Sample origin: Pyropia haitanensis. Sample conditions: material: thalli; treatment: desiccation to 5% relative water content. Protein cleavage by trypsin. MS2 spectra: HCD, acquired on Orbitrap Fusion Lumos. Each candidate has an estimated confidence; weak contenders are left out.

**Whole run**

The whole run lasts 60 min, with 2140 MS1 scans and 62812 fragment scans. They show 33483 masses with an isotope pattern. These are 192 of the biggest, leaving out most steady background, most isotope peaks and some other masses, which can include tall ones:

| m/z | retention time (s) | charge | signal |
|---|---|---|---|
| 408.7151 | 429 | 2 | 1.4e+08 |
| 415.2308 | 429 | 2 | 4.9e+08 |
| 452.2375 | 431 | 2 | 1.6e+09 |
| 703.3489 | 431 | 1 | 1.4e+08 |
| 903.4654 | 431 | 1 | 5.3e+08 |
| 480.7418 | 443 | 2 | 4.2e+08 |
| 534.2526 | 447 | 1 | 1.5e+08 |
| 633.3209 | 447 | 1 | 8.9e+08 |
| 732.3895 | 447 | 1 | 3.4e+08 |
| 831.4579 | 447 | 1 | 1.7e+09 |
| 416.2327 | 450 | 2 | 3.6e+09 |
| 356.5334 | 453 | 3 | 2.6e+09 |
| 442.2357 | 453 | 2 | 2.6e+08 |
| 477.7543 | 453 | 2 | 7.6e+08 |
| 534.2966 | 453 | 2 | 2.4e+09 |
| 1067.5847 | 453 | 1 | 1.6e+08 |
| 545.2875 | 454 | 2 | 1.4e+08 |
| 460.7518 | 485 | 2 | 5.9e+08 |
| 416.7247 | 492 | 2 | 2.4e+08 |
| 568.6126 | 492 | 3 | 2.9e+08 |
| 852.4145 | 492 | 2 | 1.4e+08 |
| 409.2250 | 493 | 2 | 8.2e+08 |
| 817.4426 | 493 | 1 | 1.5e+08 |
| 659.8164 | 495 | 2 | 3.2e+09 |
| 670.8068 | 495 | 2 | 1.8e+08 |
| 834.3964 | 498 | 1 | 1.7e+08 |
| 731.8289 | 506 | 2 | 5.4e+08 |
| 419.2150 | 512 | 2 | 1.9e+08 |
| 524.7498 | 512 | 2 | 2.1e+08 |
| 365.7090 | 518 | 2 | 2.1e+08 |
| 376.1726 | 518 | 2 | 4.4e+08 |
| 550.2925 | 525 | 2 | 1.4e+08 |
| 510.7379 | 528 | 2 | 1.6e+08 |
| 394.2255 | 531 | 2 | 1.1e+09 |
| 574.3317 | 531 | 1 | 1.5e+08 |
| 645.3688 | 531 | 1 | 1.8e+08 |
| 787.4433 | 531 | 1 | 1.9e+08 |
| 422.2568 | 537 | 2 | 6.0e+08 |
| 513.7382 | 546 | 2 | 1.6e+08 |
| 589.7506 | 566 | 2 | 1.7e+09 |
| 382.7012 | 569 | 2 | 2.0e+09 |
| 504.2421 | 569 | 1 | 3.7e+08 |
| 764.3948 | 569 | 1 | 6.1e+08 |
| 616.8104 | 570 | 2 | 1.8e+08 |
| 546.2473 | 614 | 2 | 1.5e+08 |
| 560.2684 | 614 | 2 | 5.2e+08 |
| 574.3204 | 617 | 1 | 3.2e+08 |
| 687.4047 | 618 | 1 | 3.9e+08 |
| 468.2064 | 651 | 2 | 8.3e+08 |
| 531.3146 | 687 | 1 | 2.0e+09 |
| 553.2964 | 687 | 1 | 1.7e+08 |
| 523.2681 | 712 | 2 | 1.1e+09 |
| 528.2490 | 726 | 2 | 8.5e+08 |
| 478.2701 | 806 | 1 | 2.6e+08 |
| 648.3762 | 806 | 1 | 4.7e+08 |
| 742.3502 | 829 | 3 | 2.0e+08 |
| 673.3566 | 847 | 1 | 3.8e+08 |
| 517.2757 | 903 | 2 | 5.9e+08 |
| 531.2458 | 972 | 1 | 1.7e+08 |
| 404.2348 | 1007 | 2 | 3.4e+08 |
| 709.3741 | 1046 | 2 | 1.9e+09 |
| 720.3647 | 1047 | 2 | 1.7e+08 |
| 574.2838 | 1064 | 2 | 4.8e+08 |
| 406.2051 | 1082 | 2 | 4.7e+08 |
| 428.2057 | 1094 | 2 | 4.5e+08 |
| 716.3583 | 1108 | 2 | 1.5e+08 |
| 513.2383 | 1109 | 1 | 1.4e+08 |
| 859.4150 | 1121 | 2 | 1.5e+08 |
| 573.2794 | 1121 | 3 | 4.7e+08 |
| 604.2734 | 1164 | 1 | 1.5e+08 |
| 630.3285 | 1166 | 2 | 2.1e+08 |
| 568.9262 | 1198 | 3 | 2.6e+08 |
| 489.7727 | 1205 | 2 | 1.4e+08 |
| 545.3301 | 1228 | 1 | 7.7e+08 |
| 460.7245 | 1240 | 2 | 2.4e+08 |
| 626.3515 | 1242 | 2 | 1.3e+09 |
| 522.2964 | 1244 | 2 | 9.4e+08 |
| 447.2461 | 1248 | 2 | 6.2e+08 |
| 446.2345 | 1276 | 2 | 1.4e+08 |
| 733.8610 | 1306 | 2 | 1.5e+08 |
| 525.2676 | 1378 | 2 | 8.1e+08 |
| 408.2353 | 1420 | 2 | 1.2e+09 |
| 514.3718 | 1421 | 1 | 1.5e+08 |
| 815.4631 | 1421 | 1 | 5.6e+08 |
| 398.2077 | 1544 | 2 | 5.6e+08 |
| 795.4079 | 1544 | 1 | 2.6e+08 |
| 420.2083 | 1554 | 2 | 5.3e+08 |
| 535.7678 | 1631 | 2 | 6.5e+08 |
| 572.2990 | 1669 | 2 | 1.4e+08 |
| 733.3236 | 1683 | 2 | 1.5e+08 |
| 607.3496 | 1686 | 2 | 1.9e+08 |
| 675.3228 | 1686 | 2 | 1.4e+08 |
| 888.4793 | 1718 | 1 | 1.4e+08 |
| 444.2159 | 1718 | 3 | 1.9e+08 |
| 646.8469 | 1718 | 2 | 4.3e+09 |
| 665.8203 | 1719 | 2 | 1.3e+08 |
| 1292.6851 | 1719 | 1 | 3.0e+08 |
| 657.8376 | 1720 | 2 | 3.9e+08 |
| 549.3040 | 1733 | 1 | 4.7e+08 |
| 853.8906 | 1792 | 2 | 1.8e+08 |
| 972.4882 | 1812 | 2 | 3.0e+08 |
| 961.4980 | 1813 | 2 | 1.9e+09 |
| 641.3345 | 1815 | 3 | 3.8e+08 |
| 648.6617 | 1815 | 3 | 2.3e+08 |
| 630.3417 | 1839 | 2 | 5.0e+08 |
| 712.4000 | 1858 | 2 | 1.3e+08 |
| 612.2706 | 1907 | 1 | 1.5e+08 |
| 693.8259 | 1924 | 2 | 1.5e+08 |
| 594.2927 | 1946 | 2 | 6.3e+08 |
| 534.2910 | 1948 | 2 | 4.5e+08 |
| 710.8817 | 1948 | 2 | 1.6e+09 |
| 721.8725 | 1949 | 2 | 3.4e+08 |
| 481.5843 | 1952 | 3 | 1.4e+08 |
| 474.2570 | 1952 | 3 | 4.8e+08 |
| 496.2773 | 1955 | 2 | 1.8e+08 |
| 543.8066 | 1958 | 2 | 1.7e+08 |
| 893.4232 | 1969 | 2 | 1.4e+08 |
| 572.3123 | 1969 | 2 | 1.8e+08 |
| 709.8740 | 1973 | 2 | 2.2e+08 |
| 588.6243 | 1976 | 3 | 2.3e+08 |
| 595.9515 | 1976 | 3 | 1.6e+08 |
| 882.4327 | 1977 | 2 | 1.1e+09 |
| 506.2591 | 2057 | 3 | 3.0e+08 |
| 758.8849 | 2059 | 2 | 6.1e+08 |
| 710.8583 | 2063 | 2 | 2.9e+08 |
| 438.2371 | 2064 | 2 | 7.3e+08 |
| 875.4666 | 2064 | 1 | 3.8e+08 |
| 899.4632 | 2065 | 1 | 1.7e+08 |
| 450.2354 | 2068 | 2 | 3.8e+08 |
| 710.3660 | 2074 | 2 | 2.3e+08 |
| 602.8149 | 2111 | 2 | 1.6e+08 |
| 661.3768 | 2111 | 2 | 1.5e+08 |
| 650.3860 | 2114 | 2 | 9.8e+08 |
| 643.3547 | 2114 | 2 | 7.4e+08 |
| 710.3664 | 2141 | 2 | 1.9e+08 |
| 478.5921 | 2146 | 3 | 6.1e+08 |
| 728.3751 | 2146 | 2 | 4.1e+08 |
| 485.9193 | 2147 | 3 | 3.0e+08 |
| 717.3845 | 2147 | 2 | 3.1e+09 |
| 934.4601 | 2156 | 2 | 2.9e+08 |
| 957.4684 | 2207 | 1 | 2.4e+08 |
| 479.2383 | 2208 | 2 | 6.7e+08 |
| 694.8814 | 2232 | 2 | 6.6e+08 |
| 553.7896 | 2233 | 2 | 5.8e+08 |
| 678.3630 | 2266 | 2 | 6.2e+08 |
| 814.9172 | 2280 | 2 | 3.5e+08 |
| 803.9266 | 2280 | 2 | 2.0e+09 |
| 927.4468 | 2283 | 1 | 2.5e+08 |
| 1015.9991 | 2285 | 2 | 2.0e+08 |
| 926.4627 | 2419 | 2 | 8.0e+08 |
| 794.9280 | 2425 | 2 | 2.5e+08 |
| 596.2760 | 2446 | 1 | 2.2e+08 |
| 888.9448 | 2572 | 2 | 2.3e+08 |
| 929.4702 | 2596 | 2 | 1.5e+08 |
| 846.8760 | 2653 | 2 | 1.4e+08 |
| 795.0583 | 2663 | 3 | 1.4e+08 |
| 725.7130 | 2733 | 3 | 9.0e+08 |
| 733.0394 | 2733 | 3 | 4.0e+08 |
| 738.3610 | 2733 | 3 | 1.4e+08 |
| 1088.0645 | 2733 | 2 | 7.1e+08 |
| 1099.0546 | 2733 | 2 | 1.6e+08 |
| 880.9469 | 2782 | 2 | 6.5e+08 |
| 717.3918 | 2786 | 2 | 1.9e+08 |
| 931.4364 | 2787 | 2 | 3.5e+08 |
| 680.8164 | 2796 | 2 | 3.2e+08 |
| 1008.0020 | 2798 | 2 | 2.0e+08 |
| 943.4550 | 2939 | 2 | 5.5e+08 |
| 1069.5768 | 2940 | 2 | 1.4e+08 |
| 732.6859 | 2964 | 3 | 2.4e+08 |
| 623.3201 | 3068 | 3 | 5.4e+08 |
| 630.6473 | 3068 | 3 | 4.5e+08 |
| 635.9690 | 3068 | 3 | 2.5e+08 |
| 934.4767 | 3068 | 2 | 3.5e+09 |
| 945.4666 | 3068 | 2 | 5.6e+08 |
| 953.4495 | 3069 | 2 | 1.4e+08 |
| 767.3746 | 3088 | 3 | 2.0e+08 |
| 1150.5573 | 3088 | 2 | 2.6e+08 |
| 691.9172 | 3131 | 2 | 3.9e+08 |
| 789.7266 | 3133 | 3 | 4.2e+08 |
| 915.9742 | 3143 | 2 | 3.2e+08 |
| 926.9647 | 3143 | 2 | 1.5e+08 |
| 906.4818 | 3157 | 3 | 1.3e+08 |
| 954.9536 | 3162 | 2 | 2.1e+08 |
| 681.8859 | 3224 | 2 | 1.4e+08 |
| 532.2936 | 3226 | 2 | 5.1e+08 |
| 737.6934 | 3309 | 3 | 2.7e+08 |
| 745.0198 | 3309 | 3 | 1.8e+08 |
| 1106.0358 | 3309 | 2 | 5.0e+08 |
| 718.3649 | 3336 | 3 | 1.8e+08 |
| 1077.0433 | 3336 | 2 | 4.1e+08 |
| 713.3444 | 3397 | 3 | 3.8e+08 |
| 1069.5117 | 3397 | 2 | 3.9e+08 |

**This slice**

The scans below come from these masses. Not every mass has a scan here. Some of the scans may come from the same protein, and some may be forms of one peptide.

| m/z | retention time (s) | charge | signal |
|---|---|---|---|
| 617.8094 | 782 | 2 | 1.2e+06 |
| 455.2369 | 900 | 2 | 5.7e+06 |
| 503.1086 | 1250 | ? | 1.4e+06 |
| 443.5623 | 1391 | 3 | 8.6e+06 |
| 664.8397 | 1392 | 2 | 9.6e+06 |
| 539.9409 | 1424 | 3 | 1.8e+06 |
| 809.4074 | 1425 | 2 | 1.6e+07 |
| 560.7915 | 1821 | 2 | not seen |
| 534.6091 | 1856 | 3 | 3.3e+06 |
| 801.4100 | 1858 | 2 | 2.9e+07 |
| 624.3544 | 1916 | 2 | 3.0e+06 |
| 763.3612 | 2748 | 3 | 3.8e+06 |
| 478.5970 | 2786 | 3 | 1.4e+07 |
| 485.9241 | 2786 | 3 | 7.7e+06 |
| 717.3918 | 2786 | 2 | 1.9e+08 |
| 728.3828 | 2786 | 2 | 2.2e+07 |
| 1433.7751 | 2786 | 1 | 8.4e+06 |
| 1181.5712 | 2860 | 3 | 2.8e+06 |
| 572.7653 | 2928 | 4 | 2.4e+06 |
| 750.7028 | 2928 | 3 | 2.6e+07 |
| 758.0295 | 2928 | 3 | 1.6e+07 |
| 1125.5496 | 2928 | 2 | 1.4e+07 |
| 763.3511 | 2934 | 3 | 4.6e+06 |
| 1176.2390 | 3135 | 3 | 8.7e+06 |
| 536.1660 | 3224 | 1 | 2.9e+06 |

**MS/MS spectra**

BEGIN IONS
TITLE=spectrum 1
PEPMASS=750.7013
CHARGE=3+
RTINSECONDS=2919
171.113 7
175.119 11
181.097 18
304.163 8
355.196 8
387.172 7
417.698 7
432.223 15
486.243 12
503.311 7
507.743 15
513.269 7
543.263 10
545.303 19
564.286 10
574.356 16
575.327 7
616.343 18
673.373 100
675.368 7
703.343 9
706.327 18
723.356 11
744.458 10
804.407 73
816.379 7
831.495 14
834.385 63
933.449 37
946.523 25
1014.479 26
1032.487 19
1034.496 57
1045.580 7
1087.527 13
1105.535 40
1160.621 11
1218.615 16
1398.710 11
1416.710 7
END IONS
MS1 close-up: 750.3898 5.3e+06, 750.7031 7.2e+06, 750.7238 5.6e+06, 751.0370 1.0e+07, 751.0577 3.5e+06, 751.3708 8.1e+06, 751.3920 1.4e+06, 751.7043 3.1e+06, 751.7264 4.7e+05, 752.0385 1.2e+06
Ions assigned: {"171.11": "internal AV", "175.12": "y1", "304.16": "y2", "355.20": "internal PSAV", "387.17": "b4", "432.22": "y3", "486.24": "b5", "543.26": "b6", "545.30": "y4", "616.34": "y5", "673.37": "y6", "706.33": "b7", "804.41": "y7", "816.38": "b8-H2O", "834.39": "b8", "933.45": "y8", "1014.48": "b10-H2O", "1032.49": "b10", "1034.50": "y9", "1087.53": "y10-H2O", "1105.54": "y10", "1218.62": "y11", "1398.71": "y13-H2O", "1416.71": "y13"}
Ranking:
1. MPSAVGYQPTLATEMGALQER (98%)

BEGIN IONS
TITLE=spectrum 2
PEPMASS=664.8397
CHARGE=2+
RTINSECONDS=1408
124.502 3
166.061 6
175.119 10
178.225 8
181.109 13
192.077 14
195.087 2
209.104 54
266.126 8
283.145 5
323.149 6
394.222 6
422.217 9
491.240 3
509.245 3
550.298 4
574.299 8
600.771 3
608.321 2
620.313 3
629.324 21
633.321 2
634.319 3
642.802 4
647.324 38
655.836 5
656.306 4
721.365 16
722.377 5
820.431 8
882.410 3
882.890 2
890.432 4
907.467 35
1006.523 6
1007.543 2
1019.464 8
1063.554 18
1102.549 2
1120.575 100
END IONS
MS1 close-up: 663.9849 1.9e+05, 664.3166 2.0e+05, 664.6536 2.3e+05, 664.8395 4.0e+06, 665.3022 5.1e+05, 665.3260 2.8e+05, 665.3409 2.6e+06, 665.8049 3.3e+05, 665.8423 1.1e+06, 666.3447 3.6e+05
Ions assigned: {"175.12": "y1", "181.11": "a2", "195.09": "internal HG", "209.10": "b2", "266.13": "b3", "323.15": "b4", "394.22": "a5", "422.22": "b5", "491.24": "b6-H2O", "509.25": "b6", "574.30": "y6", "608.32": "b7", "620.31": "y13-H2O^2", "629.32": "y13^2", "655.84": "prec-H2O^2", "721.37": "y7", "820.43": "y8", "890.43": "y9-NH3", "907.47": "y9", "1006.52": "y10", "1063.55": "y11", "1102.55": "y12-H2O", "1120.58": "y12"}
Ranking:
1. AHGGVSVFGGVGER (99%)

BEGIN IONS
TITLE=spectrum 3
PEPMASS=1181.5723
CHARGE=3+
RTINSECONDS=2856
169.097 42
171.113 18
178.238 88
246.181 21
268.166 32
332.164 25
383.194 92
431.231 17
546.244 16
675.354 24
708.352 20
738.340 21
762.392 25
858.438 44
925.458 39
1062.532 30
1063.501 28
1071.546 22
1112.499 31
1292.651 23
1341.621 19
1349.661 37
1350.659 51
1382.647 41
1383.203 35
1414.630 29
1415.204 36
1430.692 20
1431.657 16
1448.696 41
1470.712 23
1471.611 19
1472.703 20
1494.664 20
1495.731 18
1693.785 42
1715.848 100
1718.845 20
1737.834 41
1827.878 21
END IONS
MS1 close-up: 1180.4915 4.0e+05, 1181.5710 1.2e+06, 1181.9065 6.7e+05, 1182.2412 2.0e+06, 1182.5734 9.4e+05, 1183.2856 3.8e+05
Ions assigned: {"171.11": "b2", "246.18": "y2", "268.17": "internal PAV", "431.23": "b4", "675.35": "y6", "738.34": "b7", "762.39": "y7", "858.44": "y16^2", "925.46": "y8", "1062.53": "y9", "1063.50": "b10", "1382.65": "b26-NH3^2", "1430.69": "y13-H2O", "1431.66": "y13-NH3", "1448.70": "y13", "1715.85": "y16"}
Ranking:
1. GIYPAVDPLDSTSTM[Oxidation]LQPGIVGTEHYSTAQEVK and a sodium ion in place of a proton (+21.982 Da), position not fixed by the fragments (40%)
2. anything else (60%)

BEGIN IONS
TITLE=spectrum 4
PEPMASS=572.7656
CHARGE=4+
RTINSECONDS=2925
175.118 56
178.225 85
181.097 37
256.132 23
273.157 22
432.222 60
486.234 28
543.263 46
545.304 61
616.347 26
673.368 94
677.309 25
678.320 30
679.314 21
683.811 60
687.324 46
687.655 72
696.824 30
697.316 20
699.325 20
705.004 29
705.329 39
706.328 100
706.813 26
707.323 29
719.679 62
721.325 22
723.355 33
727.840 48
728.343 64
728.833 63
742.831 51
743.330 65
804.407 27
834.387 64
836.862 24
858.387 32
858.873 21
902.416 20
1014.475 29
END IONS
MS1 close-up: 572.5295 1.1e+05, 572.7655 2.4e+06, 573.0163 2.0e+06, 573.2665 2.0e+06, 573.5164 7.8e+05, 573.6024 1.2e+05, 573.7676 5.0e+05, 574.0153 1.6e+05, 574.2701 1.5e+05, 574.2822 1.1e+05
Against scan 1, this peptide measures about 37.95 Da heavier. Recurring here: that scan's b7, b8, y1, y3, y4, y5, y6 and y7.
Ions assigned: {"175.12": "y1", "256.13": "internal PSA", "273.16": "y4^2", "432.22": "y3", "486.23": "b5", "543.26": "b6", "545.30": "y4", "616.35": "y5", "673.37": "y6", "679.31": "y12^2", "706.33": "b7", "727.84": "y13^2", "728.34": "y13^2+i", "804.41": "y7", "834.39": "b8", "1014.48": "b10-H2O"}
Ranking:
1. MPSAVGYQPTLATEMGALQER and a calcium ion in place of two protons (+37.947 Da), position not fixed by the fragments (90%)

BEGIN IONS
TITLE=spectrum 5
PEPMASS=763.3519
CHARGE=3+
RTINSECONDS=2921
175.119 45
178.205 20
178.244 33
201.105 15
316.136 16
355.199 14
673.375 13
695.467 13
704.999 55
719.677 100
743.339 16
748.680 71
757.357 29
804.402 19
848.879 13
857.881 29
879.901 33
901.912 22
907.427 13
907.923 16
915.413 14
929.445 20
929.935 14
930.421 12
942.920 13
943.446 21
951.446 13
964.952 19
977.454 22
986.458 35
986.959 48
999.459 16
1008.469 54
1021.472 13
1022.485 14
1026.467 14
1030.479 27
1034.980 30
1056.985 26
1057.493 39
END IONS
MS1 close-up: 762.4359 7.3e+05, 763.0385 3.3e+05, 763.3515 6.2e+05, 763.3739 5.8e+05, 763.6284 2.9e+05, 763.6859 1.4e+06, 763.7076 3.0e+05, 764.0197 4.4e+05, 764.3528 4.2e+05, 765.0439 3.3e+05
Ions assigned: {"175.12": "y1", "201.11": "a2", "316.14": "b3", "355.20": "internal PSAV", "673.38": "y6", "719.68": "y20^3", "757.36": "prec-H2O^3", "804.40": "y7", "901.91": "y16^2", "942.92": "y17-NH3^2", "951.45": "y17^2", "986.96": "y18^2", "1021.47": "y19-H2O^2", "1030.48": "y19^2"}
Ranking:
1. MPSAVGYQPTLATEMGALQER with a calcium ion in place of two protons (+37.947 Da) (unlocalised) (35%)
2. anything else (65%)

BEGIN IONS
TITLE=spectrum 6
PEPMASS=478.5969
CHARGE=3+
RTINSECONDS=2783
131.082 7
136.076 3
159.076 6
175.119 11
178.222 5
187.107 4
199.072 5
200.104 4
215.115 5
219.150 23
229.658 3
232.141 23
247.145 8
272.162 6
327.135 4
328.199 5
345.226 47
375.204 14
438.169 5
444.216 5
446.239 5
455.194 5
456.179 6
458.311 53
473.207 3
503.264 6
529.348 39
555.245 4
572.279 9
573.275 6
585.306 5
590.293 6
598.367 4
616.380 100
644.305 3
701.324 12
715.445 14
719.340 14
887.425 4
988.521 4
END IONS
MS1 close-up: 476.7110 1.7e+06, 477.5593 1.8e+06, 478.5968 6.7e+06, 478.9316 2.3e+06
Ions assigned: {"131.08": "internal SA-CO", "159.08": "internal SA", "175.12": "y1", "187.11": "internal VS", "200.10": "internal QA", "215.12": "y2-NH3", "219.15": "a2", "229.66": "y4^2", "232.14": "y2", "247.15": "b2", "272.16": "internal SAL", "328.20": "y3-NH3", "345.23": "y3", "375.20": "b3", "446.24": "b4", "458.31": "y4", "503.26": "b5", "529.35": "y5", "572.28": "b6-H2O", "573.28": "b6-NH3", "590.29": "b6", "598.37": "y6-H2O", "616.38": "y6", "701.32": "b7-H2O", "715.45": "y7", "719.34": "b7", "887.43": "b9-H2O"}
Ranking:
1. FVQAGSEVSALLGR (99%)

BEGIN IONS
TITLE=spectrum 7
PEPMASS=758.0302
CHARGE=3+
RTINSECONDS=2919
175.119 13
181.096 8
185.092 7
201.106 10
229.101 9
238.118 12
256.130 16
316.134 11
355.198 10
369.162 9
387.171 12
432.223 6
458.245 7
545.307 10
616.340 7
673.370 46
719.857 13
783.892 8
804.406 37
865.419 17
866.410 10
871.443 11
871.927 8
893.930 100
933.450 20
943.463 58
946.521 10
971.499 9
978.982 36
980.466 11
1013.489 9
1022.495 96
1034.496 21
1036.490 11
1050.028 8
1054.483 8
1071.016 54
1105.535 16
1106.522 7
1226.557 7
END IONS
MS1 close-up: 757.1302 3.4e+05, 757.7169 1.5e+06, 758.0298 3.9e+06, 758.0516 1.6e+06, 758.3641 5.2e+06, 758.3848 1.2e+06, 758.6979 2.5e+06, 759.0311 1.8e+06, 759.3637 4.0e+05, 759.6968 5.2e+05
Ions assigned: none made
Ranking: no peptide assigned

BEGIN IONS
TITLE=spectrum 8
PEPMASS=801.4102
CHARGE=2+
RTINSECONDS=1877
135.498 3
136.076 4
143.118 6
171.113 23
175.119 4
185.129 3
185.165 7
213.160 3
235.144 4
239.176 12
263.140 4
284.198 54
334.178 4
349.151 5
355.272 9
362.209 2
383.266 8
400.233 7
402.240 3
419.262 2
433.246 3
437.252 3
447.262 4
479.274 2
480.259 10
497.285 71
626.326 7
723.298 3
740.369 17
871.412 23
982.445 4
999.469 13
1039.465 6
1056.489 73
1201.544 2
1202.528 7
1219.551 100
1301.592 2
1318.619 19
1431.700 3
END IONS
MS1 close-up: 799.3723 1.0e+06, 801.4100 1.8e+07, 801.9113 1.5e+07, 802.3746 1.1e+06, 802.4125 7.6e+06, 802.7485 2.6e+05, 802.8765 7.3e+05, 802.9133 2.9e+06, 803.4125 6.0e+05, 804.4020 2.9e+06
Ions assigned: {"136.08": "immonium Y", "143.12": "a2", "171.11": "b2", "175.12": "y1", "185.13": "internal AL", "185.17": "internal LV-CO", "213.16": "internal LV", "235.14": "internal VY-CO", "263.14": "internal VY", "284.20": "b3", "349.15": "internal YGQ", "355.27": "a4", "383.27": "b4", "400.23": "y4", "433.25": "internal LVYG", "447.26": "internal ALVY", "480.26": "y5-NH3", "497.29": "y5", "626.33": "y6", "740.37": "y7", "871.41": "y8", "982.45": "y9-NH3", "999.47": "y9", "1039.47": "y10-NH3", "1056.49": "y10", "1201.54": "y11-H2O", "1202.53": "y11-NH3", "1219.55": "y11", "1301.59": "y12-NH3", "1318.62": "y12", "1431.70": "y13"}
Ranking:
1. VALVYGQMNEPPGAR (99%)

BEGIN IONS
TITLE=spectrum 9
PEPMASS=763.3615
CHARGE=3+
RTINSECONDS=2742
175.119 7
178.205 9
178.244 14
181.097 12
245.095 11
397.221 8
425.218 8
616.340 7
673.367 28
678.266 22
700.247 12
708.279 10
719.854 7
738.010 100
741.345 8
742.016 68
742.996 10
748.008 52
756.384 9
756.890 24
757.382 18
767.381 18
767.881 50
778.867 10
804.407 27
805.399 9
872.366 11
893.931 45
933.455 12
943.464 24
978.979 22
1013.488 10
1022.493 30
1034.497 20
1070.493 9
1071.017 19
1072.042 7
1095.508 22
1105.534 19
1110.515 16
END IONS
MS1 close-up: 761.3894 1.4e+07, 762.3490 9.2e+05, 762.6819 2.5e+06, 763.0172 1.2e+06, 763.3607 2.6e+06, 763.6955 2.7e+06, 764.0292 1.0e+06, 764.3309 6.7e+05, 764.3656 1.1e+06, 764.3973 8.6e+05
Ions assigned: none made
Ranking: unassigned

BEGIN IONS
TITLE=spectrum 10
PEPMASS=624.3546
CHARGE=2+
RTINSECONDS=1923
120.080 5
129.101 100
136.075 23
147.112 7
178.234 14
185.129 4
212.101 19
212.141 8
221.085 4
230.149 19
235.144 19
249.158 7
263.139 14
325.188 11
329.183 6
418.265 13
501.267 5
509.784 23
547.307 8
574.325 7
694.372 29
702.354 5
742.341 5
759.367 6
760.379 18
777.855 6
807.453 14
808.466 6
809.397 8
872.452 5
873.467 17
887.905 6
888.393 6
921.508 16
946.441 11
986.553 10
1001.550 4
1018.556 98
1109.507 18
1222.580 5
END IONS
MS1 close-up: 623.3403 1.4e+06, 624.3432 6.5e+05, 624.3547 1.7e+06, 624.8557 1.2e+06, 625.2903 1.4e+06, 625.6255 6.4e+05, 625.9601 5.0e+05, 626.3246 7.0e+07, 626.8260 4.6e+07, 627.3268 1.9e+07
Ions assigned: {"120.08": "immonium F", "129.10": "y1-H2O", "147.11": "y1", "212.10": "internal PN", "212.14": "b2-H2O", "230.15": "b2", "325.19": "internal PNI", "418.27": "y4", "501.27": "y9-NH3^2", "509.78": "y9^2", "547.31": "y5", "694.37": "y6", "807.45": "y7", "921.51": "y8", "1001.55": "y9-NH3", "1018.56": "y9"}
Ranking:
1. TKPNIFETGIK (99%)

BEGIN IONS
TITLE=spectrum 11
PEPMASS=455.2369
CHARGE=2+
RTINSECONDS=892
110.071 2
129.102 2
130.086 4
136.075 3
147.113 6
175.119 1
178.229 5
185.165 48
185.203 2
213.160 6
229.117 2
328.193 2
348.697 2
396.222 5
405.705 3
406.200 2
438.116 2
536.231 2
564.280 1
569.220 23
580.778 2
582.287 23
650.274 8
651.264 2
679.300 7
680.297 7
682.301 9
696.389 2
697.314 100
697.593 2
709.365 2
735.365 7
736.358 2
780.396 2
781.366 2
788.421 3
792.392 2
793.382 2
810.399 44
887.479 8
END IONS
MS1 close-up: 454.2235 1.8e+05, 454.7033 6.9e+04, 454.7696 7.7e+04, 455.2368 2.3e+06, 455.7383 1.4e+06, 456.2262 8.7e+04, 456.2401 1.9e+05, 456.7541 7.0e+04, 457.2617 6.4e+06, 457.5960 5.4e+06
Ions assigned: {"129.10": "y1-H2O", "130.09": "y1-NH3", "147.11": "y1", "185.17": "a2", "213.16": "b2", "229.12": "internal ID", "405.71": "y7^2", "536.23": "b5", "564.28": "y5-H2O", "582.29": "y5", "650.27": "b6", "679.30": "y6-H2O", "680.30": "y6-NH3", "697.31": "y6", "792.39": "y7-H2O", "793.38": "y7-NH3", "810.40": "y7"}
Ranking:
1. VIDADNLK with a sodium ion in place of a proton (+21.982 Da); the site is not settled (90%)

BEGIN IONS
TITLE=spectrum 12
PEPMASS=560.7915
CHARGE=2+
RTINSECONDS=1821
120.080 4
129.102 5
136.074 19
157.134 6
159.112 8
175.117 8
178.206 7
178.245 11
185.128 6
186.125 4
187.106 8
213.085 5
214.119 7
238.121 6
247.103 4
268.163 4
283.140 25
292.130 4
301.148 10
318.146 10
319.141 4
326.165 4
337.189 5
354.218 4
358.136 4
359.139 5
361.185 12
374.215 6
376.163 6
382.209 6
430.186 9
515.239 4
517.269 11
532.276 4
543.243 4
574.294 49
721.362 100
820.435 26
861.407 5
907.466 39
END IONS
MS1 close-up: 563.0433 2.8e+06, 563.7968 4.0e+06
Against scan 2, this peptide measures about 208.10 Da lighter. The peaks in common include that scan's y1, y6, y7, y8 and y9. Moved by the same mass: scan 2's b5 to 214.12 (b3 here), b6 to 301.15 (b4 here).
Ions assigned: {"120.08": "immonium F", "159.11": "internal VS-CO", "175.12": "y1", "186.13": "a3", "187.11": "internal VS", "214.12": "b3", "283.14": "b4-H2O", "301.15": "b4", "361.19": "y3", "382.21": "b5-H2O", "517.27": "y5", "532.28": "y11^2", "574.29": "y6", "721.36": "y7", "820.44": "y8", "907.47": "y9"}
Ranking:
1. GGVSVFGGVGER (99%)

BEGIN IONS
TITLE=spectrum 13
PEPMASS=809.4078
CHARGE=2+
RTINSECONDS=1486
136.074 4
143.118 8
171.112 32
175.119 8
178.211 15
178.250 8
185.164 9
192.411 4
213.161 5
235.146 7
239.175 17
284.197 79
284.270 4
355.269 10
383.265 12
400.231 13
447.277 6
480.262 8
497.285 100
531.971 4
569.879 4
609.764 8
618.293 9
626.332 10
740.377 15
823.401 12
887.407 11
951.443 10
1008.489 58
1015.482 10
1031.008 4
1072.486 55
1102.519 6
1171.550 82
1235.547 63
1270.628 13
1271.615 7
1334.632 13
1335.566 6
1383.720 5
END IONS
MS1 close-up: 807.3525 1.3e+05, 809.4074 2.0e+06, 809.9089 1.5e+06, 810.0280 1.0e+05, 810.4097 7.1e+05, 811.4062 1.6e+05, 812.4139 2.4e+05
Compared with scan 8, this peptide measures about 16.00 Da heavier. The peaks in common include that scan's b2, b3, b4, y1, y4, y5, y6 and y7. Moved by the same mass: scan 8's y8 to 887.41, y9 to 1015.48, y10 to 1072.49, y11 to 1235.55, y12 to 1334.63.
Ions assigned: {"136.07": "immonium Y", "143.12": "a2", "171.11": "b2", "175.12": "y1", "185.16": "internal LV-CO", "213.16": "internal LV", "284.20": "b3", "355.27": "a4", "383.27": "b4", "400.23": "y4", "480.26": "y5-NH3", "497.29": "y5", "609.76": "y11-NH3^2", "626.33": "y6", "740.38": "y7", "887.41": "y8", "1008.49": "y10-CH4SO", "1015.48": "y9", "1072.49": "y10", "1171.55": "y11-CH4SO", "1235.55": "y11", "1270.63": "y12-CH4SO", "1334.63": "y12"}
Ranking:
1. VALVYGQM[Oxidation]NEPPGAR (99%)

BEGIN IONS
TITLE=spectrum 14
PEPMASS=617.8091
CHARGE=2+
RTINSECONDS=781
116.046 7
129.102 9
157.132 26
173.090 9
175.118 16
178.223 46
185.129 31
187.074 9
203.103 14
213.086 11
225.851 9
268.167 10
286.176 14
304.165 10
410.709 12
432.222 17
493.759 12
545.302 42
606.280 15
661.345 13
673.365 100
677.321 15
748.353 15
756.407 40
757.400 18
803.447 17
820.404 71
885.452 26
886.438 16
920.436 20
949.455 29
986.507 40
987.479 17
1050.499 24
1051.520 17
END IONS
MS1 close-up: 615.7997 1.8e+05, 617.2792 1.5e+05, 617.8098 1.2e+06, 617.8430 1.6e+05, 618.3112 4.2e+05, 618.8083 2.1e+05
Compared with scan 1, the neutral mass is about 1015.48 Da lighter. Recurring here: that scan's y1, y2, y3, y4 and y6.
Ions assigned: {"157.13": "a2", "175.12": "y1", "185.13": "b2", "268.17": "b3-H2O", "286.18": "b3", "304.17": "y2", "410.71": "y7^2", "432.22": "y3", "545.30": "y4", "673.37": "y6", "756.41": "y7-CH4SO", "820.40": "y7", "885.45": "y8-CH4SO", "949.46": "y8", "1050.50": "y9"}
Ranking:
1. LATEM[Oxidation]GALQER (99%)

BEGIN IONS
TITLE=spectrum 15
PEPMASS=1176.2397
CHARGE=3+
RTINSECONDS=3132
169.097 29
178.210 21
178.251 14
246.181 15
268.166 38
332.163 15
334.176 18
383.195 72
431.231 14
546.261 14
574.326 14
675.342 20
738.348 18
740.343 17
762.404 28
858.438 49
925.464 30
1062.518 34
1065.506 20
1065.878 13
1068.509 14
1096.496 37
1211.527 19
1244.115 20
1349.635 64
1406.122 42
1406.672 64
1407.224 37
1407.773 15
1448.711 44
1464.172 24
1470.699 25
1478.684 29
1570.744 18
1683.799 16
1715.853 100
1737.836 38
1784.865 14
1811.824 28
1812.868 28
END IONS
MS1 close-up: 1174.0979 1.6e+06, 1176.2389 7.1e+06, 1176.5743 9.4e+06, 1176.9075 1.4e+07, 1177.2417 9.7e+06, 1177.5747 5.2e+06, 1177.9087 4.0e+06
Ions assigned: {"169.10": "internal PA", "246.18": "y2", "268.17": "internal PAV", "332.16": "internal YPA", "334.18": "b3", "431.23": "b4", "574.33": "y5", "738.35": "b7", "762.40": "y7", "858.44": "y16^2", "925.46": "y8", "1062.52": "y9", "1349.64": "y12", "1448.71": "y13", "1683.80": "b16", "1715.85": "y16", "1811.82": "b17"}
Ranking:
1. GIYPAVDPLDSTSTMLQPGIVGTEHYSTAQEVK + a sodium ion in place of a proton (+21.982 Da) (site open) (40%)
2. anything else (60%)

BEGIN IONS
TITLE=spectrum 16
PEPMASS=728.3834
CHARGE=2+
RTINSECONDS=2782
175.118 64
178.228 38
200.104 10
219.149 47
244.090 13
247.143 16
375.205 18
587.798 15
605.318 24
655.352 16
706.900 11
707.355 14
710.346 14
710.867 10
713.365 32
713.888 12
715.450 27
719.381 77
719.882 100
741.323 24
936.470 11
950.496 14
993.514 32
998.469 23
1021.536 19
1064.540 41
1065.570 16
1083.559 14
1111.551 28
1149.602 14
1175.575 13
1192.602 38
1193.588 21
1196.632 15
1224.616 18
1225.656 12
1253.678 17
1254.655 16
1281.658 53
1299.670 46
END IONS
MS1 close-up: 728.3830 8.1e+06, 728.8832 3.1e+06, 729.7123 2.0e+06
Relative to scan 6, the neutral mass is about 21.98 Da heavier. The peaks in common include that scan's b2, b3, y1 and y7. Shifted by that mass: that scan's b7 to 741.32.
Ions assigned: {"175.12": "y1", "200.10": "internal QA", "219.15": "a2", "247.14": "b2", "375.21": "b3", "605.32": "y12^2", "715.45": "y7", "719.38": "prec-H2O^2", "719.88": "prec-NH3^2", "741.32": "b7", "936.47": "y9-NH3", "993.51": "y10-NH3", "998.47": "b10", "1064.54": "y11-NH3", "1111.55": "b11", "1192.60": "y12-NH3", "1196.63": "a12", "1224.62": "b12", "1281.66": "b13"}
Ranking:
1. FVQAGSEVSALLGR plus a sodium ion in place of a proton (+21.982 Da), site not determined (90%)

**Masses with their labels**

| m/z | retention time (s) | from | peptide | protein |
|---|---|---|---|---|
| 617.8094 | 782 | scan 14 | LATEM[Oxidation]GALQER | atpB |
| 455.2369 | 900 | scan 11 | VIDADNLK plus a sodium ion in place of a proton (+21.982 Da), site not determined | atpB |
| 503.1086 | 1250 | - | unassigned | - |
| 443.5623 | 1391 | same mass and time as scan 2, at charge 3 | AHGGVSVFGGVGER | atpB |
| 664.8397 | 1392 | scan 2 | AHGGVSVFGGVGER | atpB |
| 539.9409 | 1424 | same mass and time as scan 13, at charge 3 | VALVYGQM[Oxidation]NEPPGAR | atpB |
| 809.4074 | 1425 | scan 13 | VALVYGQM[Oxidation]NEPPGAR | atpB |
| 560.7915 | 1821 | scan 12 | GGVSVFGGVGER | atpB |
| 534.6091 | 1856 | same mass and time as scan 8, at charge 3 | VALVYGQMNEPPGAR | atpB |
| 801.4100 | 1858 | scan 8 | VALVYGQMNEPPGAR | atpB |
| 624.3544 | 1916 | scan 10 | TKPNIFETGIK | atpB |
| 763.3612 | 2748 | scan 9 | unassigned | - |
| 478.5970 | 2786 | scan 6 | FVQAGSEVSALLGR | atpB |
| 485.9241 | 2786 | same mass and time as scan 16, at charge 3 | FVQAGSEVSALLGR + a sodium ion in place of a proton (+21.982 Da) (site open) | atpB |
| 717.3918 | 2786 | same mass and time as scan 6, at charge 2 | FVQAGSEVSALLGR | atpB |
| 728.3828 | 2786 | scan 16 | FVQAGSEVSALLGR with a sodium ion in place of a proton (+21.982 Da) (unlocalised) | atpB |
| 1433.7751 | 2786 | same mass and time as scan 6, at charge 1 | FVQAGSEVSALLGR | atpB |
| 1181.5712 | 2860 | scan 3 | GIYPAVDPLDSTSTM[Oxidation]LQPGIVGTEHYSTAQEVK plus a sodium ion in place of a proton (+21.982 Da), site not determined (only a guess) | atpB, if the peptide is right |
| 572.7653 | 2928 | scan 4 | MPSAVGYQPTLATEMGALQER and a calcium ion in place of two protons (+37.947 Da), position not fixed by the fragments | atpB |
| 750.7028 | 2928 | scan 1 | MPSAVGYQPTLATEMGALQER | atpB |
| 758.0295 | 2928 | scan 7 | unassigned | - |
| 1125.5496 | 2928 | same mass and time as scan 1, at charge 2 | MPSAVGYQPTLATEMGALQER | atpB |
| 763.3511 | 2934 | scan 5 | MPSAVGYQPTLATEMGALQER plus a calcium ion in place of two protons (+37.947 Da), site not determined (only a guess) | atpB, if the peptide is right |
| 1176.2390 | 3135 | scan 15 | GIYPAVDPLDSTSTMLQPGIVGTEHYSTAQEVK and a sodium ion in place of a proton (+21.982 Da), position not fixed by the fragments (only a guess) | atpB, if the peptide is right |
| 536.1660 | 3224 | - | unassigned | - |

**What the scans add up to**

- Scans 1, 2, 4, 6, 8, 10, 11, 12, 13, 14 and 16: 8 peptides of ATP synthase subunit beta, chloroplastic (atpB, Q1XDM8, Pyropia yezoensis). These scans cover residues 127-137, 175-188, 204-211, 215-229 and 261-295 of its 475 residues. Scans 3, 5 and 15 may belong here too.